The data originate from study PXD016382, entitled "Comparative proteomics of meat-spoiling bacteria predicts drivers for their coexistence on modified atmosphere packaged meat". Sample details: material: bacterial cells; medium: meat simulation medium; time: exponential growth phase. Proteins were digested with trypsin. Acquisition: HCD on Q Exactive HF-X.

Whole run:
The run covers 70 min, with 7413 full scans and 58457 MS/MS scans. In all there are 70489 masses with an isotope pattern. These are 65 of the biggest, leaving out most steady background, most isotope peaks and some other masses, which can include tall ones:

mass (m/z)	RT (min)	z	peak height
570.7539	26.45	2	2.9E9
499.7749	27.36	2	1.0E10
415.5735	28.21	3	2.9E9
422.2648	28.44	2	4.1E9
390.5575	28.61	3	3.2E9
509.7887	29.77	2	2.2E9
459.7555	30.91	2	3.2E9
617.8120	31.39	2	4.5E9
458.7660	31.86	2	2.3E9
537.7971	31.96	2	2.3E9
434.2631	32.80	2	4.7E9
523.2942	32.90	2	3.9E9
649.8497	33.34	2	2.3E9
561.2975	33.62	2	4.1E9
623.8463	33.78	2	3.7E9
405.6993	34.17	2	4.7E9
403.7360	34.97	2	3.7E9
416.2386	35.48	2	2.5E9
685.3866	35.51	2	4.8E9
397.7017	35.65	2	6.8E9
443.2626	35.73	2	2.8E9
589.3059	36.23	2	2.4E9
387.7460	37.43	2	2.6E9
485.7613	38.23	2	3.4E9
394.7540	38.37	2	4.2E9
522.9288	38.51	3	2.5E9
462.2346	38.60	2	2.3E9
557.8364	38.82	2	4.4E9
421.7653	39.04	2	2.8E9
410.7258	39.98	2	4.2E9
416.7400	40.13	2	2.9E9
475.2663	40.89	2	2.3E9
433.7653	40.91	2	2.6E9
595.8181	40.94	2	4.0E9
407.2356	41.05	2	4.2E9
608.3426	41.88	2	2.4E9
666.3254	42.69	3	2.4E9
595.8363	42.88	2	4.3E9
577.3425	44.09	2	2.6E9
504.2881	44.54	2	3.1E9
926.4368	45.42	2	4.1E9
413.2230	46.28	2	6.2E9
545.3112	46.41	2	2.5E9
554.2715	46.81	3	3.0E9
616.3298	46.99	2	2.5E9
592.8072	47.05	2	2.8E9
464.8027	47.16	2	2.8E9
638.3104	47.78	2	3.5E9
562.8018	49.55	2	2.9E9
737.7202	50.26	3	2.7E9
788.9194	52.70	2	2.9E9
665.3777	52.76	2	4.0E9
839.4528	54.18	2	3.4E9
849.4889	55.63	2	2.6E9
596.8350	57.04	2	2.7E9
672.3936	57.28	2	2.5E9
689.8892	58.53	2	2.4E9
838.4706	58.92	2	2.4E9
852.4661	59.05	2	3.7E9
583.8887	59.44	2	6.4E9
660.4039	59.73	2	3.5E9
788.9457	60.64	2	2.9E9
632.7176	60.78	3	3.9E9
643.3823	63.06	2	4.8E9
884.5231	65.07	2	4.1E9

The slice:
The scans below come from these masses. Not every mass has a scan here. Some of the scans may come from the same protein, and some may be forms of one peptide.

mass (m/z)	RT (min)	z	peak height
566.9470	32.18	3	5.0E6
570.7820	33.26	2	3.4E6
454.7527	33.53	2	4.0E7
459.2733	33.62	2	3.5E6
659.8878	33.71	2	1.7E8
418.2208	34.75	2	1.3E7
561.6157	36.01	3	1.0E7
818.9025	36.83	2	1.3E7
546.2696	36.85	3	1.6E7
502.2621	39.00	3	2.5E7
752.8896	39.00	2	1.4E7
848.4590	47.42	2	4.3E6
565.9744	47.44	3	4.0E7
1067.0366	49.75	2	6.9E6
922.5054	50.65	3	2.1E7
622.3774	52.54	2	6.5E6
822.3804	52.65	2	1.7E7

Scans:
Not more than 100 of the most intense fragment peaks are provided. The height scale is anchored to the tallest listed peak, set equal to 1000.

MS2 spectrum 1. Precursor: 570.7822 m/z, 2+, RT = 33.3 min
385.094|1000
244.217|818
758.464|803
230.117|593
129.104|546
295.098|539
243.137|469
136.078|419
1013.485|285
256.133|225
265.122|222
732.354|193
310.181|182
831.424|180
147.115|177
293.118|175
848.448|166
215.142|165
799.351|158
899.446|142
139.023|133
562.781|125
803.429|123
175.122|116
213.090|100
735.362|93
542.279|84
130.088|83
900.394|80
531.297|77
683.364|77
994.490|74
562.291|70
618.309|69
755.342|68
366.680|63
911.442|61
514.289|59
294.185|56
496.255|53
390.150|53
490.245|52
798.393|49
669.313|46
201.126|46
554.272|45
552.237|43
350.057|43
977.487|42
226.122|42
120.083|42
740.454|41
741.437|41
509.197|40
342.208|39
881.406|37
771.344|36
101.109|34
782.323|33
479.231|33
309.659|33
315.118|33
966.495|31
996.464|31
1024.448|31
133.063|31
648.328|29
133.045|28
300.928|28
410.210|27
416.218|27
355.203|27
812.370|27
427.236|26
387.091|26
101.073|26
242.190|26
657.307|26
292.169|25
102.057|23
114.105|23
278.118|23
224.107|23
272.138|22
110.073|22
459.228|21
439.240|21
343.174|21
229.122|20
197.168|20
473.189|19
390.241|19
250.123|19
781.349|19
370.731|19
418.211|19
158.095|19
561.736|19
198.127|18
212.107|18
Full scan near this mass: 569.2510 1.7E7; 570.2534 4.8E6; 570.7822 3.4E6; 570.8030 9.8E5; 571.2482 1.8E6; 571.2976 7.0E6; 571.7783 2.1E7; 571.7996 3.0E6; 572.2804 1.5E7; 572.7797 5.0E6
Annotated peaks: y1 +K at 147.115, y4 +TAA at 390.241, y6 +EE at 648.328, y7 +S at 735.362, y8 +L at 848.448, y9 +E at 977.487, b2 +YE at 293.118, y1-H2O at 129.104, y1-NH3 at 130.088, y2-NH3 at 201.126, y8-NH3 at 831.424, y8-NH3^2+ at 416.218, a2 at 265.122, Imm-K at 101.109, Imm-E at 102.057, Imm-Y at 136.078
Suggested sequence: YELSEETAAK
Chance of being right: 0.85

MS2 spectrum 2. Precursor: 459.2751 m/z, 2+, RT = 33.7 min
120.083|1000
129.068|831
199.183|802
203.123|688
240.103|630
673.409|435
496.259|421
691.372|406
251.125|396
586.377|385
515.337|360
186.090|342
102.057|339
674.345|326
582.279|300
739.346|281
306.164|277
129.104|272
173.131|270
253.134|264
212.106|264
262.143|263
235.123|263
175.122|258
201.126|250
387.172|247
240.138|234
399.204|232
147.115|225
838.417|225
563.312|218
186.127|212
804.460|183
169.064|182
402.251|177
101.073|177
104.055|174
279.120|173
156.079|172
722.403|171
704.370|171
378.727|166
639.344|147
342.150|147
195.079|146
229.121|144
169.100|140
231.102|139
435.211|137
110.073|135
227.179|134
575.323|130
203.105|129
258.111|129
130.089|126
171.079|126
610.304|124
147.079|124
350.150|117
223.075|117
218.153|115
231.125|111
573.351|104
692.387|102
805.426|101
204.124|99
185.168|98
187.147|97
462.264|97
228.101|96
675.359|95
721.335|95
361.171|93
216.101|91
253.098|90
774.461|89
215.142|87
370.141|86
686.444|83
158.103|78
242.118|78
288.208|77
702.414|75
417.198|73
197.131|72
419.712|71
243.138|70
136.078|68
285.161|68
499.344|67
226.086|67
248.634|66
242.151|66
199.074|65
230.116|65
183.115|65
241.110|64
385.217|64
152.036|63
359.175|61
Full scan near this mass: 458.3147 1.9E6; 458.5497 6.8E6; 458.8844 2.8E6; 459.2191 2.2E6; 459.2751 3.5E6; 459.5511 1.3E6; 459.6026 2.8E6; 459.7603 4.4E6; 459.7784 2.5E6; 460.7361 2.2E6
Annotated peaks: y1 +K at 147.115, y2 +D at 262.143, y4 +SL at 462.264, y5 +T at 563.312, y6 +Q at 691.372, y7 +I at 804.460, b2 +II at 227.179, y1-H2O at 129.104, y1-NH3 at 130.089, y6-NH3 at 674.345, a2 at 199.183, Imm-Q at 101.073
Suggested sequence: IIQTSLDK
Chance of being right: 0.90

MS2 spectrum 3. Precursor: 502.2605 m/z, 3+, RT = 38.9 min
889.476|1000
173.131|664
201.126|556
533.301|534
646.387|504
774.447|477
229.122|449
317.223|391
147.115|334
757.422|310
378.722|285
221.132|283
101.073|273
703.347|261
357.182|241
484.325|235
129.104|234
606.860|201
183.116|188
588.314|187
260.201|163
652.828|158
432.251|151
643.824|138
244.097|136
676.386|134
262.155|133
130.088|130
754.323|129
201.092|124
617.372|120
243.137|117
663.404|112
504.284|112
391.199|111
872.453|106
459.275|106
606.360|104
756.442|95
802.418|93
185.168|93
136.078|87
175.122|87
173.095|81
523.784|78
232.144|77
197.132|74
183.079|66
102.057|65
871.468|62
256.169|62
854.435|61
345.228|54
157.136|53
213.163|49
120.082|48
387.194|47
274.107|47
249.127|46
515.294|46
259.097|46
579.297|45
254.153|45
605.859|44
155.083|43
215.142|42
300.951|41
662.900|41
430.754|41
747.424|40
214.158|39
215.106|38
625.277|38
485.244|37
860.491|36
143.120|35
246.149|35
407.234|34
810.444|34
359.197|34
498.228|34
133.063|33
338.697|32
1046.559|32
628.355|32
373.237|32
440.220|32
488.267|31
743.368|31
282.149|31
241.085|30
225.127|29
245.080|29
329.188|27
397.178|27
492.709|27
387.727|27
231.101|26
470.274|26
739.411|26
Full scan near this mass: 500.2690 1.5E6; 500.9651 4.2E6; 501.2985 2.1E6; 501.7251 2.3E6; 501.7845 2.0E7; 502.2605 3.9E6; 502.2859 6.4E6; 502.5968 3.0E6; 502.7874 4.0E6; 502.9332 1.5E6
Annotated peaks: y1 +R at 175.122, y2 +S at 262.155, y3 +E at 391.199, y4 +I at 504.284, y5 +L at 617.372, y6^2+ +K at 373.237, y7 +D at 860.491, y7^2+ at 430.754, y8^2+ +D at 488.267, y9 +A at 1046.559, y9^2+ at 523.784, y10^2+ +E at 588.314, y11^2+ +E at 652.828, b2 +SL at 201.126, y10-H2O^2+ at 579.297, y11-H2O^2+ at 643.824, b2-H2O at 183.116, a2 at 173.131, Imm-E at 102.057
Suggested sequence: SLEEADDKLIESR
Chance of being right: 0.99

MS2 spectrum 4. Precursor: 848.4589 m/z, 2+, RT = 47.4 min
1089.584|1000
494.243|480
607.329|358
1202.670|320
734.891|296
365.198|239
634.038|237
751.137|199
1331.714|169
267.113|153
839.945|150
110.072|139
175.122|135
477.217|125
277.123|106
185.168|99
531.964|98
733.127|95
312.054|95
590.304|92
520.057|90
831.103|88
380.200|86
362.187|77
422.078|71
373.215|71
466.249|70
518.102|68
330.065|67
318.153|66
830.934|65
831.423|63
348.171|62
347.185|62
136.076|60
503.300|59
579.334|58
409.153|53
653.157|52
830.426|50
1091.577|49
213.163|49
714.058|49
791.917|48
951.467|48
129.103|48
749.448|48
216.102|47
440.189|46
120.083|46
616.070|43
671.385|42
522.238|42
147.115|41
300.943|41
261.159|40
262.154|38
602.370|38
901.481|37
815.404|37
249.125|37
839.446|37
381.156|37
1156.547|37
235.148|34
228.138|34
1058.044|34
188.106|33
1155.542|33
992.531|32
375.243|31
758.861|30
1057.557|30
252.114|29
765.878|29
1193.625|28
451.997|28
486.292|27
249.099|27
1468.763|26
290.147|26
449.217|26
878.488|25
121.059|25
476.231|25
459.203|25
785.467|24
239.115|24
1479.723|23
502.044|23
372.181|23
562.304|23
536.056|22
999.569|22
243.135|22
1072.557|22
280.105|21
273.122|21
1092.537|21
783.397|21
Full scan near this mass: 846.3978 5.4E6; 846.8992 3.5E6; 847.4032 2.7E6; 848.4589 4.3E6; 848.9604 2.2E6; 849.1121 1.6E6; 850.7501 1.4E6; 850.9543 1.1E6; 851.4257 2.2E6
Annotated peaks: y1 +R at 175.122, y2 +S at 262.154, y3 +L at 375.243, y4 +Q at 503.300, y5 +V at 602.370, y6 +F at 749.448, y7 +E at 878.488, y8 +N at 992.531, y9 +P at 1089.584, y10 +L at 1202.670, y11 +E at 1331.714, y12 +H at 1468.763, y12^2+ at 734.891, y13^2+ +N at 791.917, b2 +LN at 228.138, b3 +H at 365.198, b4 +E at 494.243, b5 +L at 607.329, y9-NH3 at 1072.557, y13-NH3^2+ at 783.397, b3-H2O at 347.185, b3-NH3 at 348.171, b4-H2O at 476.231, b4-NH3 at 477.217, b5-NH3 at 590.304, a4 at 466.249, a5 at 579.334, precursor-H2O^2+ at 839.446, precursor-NH3^2+ at 839.945, internal EL at 243.135, internal HE-H2O at 249.099, internal EF-CO at 249.125, internal NH at 252.114, internal HE at 267.113, internal EF at 277.123, internal HEL-H2O at 362.187, internal HEL at 380.200, internal NHE at 381.156, Imm-H at 110.072, Imm-F at 120.083
Suggested sequence: LNHELPNEFVQLSR
Chance of being right: 0.99

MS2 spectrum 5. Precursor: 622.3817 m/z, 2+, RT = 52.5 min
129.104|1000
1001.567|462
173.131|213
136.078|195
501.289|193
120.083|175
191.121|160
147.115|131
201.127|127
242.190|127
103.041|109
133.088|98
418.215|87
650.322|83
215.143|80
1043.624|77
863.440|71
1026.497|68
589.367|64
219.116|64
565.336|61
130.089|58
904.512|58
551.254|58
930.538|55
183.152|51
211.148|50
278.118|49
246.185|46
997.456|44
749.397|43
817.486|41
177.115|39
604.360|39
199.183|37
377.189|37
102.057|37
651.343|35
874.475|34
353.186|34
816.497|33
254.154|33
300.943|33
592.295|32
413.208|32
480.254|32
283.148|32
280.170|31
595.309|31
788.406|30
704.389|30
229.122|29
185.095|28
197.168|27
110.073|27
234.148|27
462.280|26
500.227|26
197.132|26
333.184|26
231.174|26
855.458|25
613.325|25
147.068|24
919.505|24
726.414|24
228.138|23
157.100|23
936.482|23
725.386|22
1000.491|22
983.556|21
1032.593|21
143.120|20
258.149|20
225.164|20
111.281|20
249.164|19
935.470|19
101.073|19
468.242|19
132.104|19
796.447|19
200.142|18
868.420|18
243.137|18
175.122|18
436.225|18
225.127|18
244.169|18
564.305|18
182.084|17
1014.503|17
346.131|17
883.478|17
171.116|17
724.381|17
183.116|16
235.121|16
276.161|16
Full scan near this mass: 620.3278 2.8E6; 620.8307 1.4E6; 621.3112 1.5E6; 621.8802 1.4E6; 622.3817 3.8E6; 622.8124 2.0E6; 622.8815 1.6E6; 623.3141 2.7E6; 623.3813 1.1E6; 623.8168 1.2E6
Annotated peaks: y1 +K at 147.115, y5 at 589.367, y7 +NI at 816.497, y8 +N at 930.538, y9 +L at 1043.624, b2 +TV at 201.127, y1-H2O at 129.104, y1-NH3 at 130.089, y2-H2O at 242.190, b2-H2O at 183.116, a2 at 173.131
Suggested sequence: TVLNNIDLTIK
Chance of being right: 0.90

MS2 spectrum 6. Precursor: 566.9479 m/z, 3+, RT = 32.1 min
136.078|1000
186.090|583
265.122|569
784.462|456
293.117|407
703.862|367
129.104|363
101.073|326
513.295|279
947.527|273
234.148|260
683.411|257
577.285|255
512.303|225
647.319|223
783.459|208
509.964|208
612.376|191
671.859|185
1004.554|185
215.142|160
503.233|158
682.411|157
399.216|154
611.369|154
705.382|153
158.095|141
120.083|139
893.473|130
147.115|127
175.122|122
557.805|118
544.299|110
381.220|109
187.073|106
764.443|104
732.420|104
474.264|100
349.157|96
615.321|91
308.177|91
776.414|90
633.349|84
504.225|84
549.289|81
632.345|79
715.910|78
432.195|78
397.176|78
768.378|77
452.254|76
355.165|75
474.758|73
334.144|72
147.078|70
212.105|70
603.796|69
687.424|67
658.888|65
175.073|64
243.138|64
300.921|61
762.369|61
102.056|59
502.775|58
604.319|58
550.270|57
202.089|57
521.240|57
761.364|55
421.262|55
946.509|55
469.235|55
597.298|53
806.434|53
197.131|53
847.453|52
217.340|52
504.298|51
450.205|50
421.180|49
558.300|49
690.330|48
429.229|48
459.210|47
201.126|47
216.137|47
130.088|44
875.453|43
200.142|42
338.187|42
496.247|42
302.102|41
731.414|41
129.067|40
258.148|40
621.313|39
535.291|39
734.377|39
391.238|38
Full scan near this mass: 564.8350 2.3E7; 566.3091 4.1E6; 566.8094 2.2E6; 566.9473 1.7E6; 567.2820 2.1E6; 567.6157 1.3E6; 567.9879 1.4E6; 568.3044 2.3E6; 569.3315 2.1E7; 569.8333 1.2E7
Annotated peaks: y1 +R at 175.122, y5 at 577.285, y6 +K at 705.382, y7 +A at 776.414, y8 +A at 847.453, y9^2+ +T at 474.758, y11^2+ +EE at 603.796, y12^2+ +S at 647.319, y13^2+ +L at 703.862, y14^2+ +E at 768.378, b2 +YE at 293.117, y1-NH3 at 158.095, y8-CH4SO at 783.459, y12-CH4SO^2+ at 615.321, y13-CH4SO^2+ at 671.859, a2 at 265.122, Imm-E at 102.056, Imm-Y at 136.078
Suggested sequence: YELSEETAAKPASM[+15.9949]R
Chance of being right: 0.99

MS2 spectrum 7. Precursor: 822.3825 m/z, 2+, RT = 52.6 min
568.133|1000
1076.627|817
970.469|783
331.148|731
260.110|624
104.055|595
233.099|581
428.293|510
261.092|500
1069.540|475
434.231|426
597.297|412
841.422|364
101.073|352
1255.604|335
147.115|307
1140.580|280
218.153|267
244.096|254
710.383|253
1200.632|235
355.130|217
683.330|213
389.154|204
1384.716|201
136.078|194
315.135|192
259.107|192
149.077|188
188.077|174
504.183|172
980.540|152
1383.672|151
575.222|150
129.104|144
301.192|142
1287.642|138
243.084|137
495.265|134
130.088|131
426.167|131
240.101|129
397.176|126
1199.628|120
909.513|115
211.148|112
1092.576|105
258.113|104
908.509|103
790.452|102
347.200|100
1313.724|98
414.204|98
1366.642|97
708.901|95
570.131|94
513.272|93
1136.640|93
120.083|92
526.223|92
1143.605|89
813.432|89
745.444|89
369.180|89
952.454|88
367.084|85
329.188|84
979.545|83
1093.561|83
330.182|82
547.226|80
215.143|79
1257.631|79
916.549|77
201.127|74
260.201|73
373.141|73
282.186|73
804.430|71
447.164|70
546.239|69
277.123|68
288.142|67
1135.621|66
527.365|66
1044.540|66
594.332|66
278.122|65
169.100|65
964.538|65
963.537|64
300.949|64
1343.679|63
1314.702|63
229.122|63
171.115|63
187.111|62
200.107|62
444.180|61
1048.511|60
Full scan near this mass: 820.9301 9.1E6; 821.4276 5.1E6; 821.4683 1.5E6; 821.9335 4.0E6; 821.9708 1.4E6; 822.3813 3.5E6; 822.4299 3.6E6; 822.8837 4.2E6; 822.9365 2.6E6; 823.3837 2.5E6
Annotated peaks: y1 +K at 147.115, y2 +A at 218.153, y3 +E at 347.200, y4 +S at 434.231, y5 +Y at 597.297, y6 +L at 710.383, y7 +M at 841.422, y8 +E at 970.469, y9 +V at 1069.540, y10 +A at 1140.580, y11 +D at 1255.604, y12 +Q at 1383.672, b2 +ME at 261.092, b3 +Q at 389.154, b4 +D at 504.183, b5 +A at 575.222, y1-H2O at 129.104, y1-NH3 at 130.088, y2-NH3 at 201.127, y3-H2O at 329.188, y8-H2O at 952.454, y12-NH3 at 1366.642, y12-H2O^2+ at 683.330, b2-H2O at 243.084, a2 at 233.099, a5 at 547.226, internal QDA at 315.135, internal EQD-H2O at 355.130, internal EQD at 373.141, internal QDAV at 414.204, internal EQDA at 444.180, Imm-Q at 101.073, Imm-M at 104.055, Imm-Y at 136.078
Suggested sequence: MEQDAVEMLYSEAK
Chance of being right: 0.99
Further peaks fit a co-eluting peptide: MQALGYAYAM[+15.9949]VPAIK/2 at m/z 821.93, with b2 at 260.110, y2 at 260.201, b3 at 331.148, y4 at 428.293, y5 at 527.365, y7 at 745.444, y8 at 908.509, y9 at 979.545, y11 at 1199.628

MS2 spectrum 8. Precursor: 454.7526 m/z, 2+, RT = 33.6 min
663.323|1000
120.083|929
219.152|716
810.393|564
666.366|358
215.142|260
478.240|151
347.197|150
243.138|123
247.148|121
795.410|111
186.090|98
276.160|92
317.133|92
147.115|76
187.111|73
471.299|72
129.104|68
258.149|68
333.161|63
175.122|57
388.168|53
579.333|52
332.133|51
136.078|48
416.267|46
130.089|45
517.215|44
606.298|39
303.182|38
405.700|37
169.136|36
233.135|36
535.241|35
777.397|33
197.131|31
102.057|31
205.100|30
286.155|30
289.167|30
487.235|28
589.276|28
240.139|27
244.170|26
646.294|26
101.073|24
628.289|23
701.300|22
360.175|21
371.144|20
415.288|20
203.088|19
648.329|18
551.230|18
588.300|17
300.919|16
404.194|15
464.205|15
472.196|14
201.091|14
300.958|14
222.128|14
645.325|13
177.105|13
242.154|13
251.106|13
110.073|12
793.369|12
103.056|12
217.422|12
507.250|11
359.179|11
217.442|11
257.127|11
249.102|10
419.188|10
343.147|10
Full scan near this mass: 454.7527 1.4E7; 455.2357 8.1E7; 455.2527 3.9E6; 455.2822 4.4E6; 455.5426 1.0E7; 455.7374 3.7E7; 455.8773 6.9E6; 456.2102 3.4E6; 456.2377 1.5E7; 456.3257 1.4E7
Annotated peaks: y1 +R at 175.122, y2 +Q at 303.182, y3 +I at 416.267, y4 +Y at 579.333, y5 +S at 666.366, y6 +E at 795.410, b2 +LE at 243.138, y2-NH3 at 286.155, y6-H2O at 777.397, a2 at 215.142, Imm-Q at 101.073, Imm-E at 102.057, Imm-Y at 136.078
Suggested sequence: LESYIQR
Chance of being right: 0.95

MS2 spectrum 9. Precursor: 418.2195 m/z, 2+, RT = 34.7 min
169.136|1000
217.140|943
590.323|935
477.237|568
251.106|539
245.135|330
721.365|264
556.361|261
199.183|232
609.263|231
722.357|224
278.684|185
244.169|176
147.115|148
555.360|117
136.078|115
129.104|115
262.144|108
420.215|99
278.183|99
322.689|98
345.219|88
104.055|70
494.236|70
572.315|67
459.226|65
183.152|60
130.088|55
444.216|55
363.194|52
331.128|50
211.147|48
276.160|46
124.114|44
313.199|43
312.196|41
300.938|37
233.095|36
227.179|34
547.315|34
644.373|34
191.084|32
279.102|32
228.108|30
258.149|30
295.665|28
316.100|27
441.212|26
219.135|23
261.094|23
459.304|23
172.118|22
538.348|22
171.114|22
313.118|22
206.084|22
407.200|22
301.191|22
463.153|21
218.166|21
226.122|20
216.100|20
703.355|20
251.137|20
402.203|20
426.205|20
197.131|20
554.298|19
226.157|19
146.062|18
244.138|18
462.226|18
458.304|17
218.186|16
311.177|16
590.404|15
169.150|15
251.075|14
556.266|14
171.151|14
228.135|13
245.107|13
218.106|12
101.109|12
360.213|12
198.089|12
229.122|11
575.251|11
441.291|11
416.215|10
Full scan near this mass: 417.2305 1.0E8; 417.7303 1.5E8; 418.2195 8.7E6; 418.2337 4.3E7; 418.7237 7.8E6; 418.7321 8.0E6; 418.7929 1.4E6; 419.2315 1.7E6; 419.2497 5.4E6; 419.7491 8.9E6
Annotated peaks: y1 +K at 147.115, y2 +E at 276.160, y3 +M at 407.200, y4 +S at 494.236, y5 +D at 609.263, b2 +LL at 227.179, y1-H2O at 129.104, y1-NH3 at 130.088, y2-H2O at 258.149, a2 at 199.183, Imm-K at 101.109, Imm-M at 104.055
Suggested sequence: LLDSMEK
Chance of being right: 0.85

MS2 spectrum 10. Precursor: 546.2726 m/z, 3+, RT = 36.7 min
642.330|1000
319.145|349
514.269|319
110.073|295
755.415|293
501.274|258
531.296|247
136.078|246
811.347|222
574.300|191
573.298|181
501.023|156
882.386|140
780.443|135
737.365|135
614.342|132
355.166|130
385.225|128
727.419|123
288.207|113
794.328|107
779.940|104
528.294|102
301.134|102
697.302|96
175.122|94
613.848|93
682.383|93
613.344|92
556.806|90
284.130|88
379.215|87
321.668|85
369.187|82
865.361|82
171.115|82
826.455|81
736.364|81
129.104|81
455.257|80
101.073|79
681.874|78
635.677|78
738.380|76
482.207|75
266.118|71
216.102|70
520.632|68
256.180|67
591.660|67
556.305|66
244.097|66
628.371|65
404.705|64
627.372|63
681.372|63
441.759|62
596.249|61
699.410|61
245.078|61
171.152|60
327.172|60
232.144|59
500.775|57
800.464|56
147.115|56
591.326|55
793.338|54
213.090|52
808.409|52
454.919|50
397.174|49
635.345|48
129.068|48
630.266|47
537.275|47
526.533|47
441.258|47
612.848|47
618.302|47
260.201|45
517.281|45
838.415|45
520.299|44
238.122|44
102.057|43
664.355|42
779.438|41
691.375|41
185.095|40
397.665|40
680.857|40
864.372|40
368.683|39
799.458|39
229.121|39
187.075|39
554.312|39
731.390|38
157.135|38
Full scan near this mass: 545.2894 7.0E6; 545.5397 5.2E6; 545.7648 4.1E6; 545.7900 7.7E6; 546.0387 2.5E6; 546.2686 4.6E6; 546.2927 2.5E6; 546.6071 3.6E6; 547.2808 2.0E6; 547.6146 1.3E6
Annotated peaks: y2 +HY at 319.145, y3 +Y at 482.207, y4 +N at 596.249, y5 +T at 697.302, y6 +N at 811.347, y7 +A at 882.386, b2 +RV at 256.180, b3 +E at 385.225, b4 +E at 514.269, b5 +Q at 642.330, b5^2+ at 321.668, b6 +L at 755.415, b7 +A at 826.455, y2-H2O at 301.134, y6-H2O at 793.338, y6-NH3 at 794.328, y6-H2O^2+ at 397.174, y6-NH3^2+ at 397.665, y7-H2O at 864.372, y7-NH3 at 865.361, a6 at 727.419, Imm-Q at 101.073, Imm-E at 102.057, Imm-H at 110.073, Imm-Y at 136.078
Suggested sequence: RVEEQLANTNYHY
Chance of being right: 0.99

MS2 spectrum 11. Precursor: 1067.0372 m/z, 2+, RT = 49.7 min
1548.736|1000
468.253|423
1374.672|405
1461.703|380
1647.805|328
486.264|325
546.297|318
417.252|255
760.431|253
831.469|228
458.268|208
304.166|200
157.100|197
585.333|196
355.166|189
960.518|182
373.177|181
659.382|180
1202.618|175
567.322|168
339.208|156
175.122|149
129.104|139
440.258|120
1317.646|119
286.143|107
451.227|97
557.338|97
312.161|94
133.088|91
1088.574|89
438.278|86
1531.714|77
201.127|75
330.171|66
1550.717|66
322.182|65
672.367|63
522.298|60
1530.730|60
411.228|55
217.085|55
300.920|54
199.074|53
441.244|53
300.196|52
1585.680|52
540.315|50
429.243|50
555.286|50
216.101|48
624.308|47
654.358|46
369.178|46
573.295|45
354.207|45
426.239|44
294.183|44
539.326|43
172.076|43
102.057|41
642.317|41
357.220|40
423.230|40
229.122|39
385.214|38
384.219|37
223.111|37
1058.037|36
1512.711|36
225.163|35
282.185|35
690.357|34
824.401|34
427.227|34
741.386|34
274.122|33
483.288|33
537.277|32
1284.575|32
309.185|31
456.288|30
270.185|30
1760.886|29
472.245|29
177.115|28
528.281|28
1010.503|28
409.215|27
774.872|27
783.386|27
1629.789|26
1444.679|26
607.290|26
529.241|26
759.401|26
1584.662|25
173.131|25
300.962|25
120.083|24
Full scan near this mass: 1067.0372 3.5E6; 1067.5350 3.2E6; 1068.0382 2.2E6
Annotated peaks: y1 +R at 175.122, y2 +E at 304.166, y3 +I at 417.252, y4 +E at 546.297, y5 +L at 659.382, y6 +T at 760.431, y7 +A at 831.469, y8 +E at 960.518, y9 +Q at 1088.574, y10 +N at 1202.618, y11 +D at 1317.646, y12 +G at 1374.672, y13 +S at 1461.703, y14 +S at 1548.736, y14^2+ at 774.872, y15 +V at 1647.805, y15^2+ at 824.401, y16 +L at 1760.886, b2 +GV at 157.100, b3 +E at 286.143, b4 +S at 373.177, b5 +L at 486.264, b6 +V at 585.333, b7 +S at 672.367, b8 +S at 759.401, y4-H2O at 528.281, y13-NH3 at 1444.679, y14-H2O at 1530.730, y14-NH3 at 1531.714, y15-H2O at 1629.789, b4-H2O at 355.166, b5-H2O at 468.253, b6-H2O at 567.322, b7-H2O at 654.358, b8-H2O at 741.386, a2 at 129.104, a5 at 458.268, a6 at 557.338, precursor-H2O^2+ at 1058.037, internal SL-CO at 173.131, internal ES-H2O at 199.074, internal SL at 201.127, internal ES at 217.085, internal VE at 229.122, internal SLV-H2O at 282.185, internal SLV at 300.196, internal ESL-H2O at 312.161, internal ESL at 330.171, internal VESL at 429.243, Imm-E at 102.057
Suggested sequence: GVESLVSSGDNQEATLEIER
Chance of being right: 0.99

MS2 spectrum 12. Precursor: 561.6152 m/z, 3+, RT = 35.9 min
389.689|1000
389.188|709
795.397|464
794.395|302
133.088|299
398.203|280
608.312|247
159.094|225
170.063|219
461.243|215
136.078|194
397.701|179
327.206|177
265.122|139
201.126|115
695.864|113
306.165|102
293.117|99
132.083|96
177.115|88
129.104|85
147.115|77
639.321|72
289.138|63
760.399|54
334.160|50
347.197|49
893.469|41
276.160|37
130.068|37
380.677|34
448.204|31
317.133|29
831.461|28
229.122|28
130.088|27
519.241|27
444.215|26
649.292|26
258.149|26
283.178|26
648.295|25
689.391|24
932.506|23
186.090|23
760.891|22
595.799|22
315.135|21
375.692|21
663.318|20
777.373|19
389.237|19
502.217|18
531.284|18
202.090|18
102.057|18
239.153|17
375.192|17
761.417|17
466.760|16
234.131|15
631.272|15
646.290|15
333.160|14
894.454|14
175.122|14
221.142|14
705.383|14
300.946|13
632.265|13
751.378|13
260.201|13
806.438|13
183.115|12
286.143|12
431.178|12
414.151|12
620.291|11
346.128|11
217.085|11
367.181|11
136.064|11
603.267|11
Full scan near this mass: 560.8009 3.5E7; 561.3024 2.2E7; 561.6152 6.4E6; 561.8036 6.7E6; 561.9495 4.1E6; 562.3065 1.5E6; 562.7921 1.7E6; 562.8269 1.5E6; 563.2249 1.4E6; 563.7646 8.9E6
Against scan 6, this peptide measures about 16.00 Da lighter. Shared peaks include scan 6's b2 and y1. Shifted by that mass, divided by the ion's charge: scan 6's y6 to 689.391, y8 to 831.461, y9^2+ to 466.760, y11^2+ to 595.799, y12^2+ to 639.321.
Annotated peaks: y1 +R at 175.122, y2 +M at 306.165, y6 at 689.391, y8 +AA at 831.461, y9 +T at 932.506, y9^2+ at 466.760, y10^2+ +E at 531.284, y11^2+ +E at 595.799, y12^2+ +S at 639.321, y13^2+ +L at 695.864, b2 +YE at 293.117, y2-NH3 at 289.138, y3-H2O at 375.192, y14-H2O^2+ at 751.378, a2 at 265.122, Imm-E at 102.057, Imm-Y at 136.078
Suggested sequence: YELSEETAAKPASMR
Chance of being right: 0.90

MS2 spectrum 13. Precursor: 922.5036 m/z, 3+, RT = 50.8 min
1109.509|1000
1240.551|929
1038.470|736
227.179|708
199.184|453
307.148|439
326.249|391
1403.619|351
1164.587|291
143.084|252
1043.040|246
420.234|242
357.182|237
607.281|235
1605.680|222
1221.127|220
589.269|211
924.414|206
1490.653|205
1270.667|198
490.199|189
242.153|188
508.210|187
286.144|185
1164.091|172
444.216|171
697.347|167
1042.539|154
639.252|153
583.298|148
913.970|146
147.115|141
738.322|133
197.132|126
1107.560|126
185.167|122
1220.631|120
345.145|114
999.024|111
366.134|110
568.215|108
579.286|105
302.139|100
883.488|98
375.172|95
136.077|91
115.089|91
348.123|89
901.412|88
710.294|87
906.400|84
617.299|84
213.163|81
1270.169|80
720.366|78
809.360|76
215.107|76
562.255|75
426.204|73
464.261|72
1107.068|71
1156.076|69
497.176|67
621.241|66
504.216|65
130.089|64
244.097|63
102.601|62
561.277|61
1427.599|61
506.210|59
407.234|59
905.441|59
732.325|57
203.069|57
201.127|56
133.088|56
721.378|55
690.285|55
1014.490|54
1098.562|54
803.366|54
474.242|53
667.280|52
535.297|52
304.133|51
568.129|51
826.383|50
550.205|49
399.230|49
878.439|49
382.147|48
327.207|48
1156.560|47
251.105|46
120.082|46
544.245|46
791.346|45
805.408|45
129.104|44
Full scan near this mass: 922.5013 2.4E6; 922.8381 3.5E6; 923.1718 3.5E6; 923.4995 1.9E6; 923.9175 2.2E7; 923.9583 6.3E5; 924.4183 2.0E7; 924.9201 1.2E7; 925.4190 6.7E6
Annotated peaks: y1 +K at 147.115, y3 +PY at 407.234, y4 +G at 464.261, y5 +A at 535.297, y7 +AN at 720.366, y13^2+ at 721.378, y16^2+ +EQG at 878.439, y17^2+ +A at 913.970, y19^2+ +GI at 999.024, y20^2+ +S at 1042.539, y21^2+ +E at 1107.068, y22^2+ +N at 1164.091, y23^2+ +I at 1220.631, y24^2+ +V at 1270.169, b2 +II at 227.179, b3 +V at 326.249, y1-H2O at 129.104, y1-NH3 at 130.089, y15-NH3^2+ at 805.408, y17-NH3^2+ at 905.441, y21-NH3^2+ at 1098.562, a2 at 199.184, internal GIA at 242.153, internal VIN at 327.207, internal INE at 357.182, internal INES at 444.216, Imm-Y at 136.077, y20^2+ 13C at 1043.040, y21^2+ 13C at 1107.560, y22^2+ 13C at 1164.587, y23^2+ 13C at 1221.127, y24^2+ 13C at 1270.667
Suggested sequence: IIVINESGIAEQGTHEQLIANAGPYK
Chance of being right: 0.90

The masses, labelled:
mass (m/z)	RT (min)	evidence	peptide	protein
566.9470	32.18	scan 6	YELSEETAAKPASM[+15.9949]R	Septation ring formation regulator EzrA (A0A291KI27)
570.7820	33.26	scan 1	YELSEETAAK	Septation ring formation regulator EzrA (A0A291KI27)
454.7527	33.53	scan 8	LESYIQR	Septation ring formation regulator EzrA (A0A291KI27)
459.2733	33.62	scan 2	IIQTSLDK	ABC transporter ATP-binding protein (A0A1D2KUJ4)
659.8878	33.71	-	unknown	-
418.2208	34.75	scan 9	LLDSMEK	Septation ring formation regulator EzrA (A0A291KI27)
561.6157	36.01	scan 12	YELSEETAAKPASMR	Septation ring formation regulator EzrA (A0A291KI27)
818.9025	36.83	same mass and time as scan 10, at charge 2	RVEEQLANTNYHY	Septation ring formation regulator EzrA (A0A291KI27)
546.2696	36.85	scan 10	RVEEQLANTNYHY	Septation ring formation regulator EzrA (A0A291KI27)
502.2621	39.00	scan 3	SLEEADDKLIESR	Septation ring formation regulator EzrA (A0A291KI27)
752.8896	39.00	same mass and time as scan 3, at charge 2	SLEEADDKLIESR	Septation ring formation regulator EzrA (A0A291KI27)
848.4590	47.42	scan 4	LNHELPNEFVQLSR	Septation ring formation regulator EzrA (A0A291KI27)
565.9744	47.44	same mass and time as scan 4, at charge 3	LNHELPNEFVQLSR	Septation ring formation regulator EzrA (A0A291KI27)
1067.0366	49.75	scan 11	GVESLVSSGDNQEATLEIER	Septation ring formation regulator EzrA (A0A291KI27)
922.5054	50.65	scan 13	IIVINESGIAEQGTHEQLIANAGPYK	ABC transporter ATP-binding protein (A0A1D2KUJ4)
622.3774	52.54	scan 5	TVLNNIDLTIK	ABC transporter ATP-binding protein (A0A1D2KUJ4)
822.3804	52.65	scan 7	MEQDAVEMLYSEAK	Septation ring formation regulator EzrA (A0A291KI27)

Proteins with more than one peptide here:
- Scans 1, 3, 4, 6, 7, 8, 9, 10, 11 and 12: 9 peptides of Septation ring formation regulator EzrA (CNY62_09255, A0A291KI27). These scans cover residues 126-132, 154-166, 237-250, 280-299, 334-347, 353-367, 443-449 and 570-582 of its 582 residues.
- Scans 2, 5 and 13: 3 peptides of ABC transporter ATP-binding protein (CNY62_00420, A0A1D2KUJ4). These scans cover residues 347-357, 507-514 and 537-562 of its 571 residues.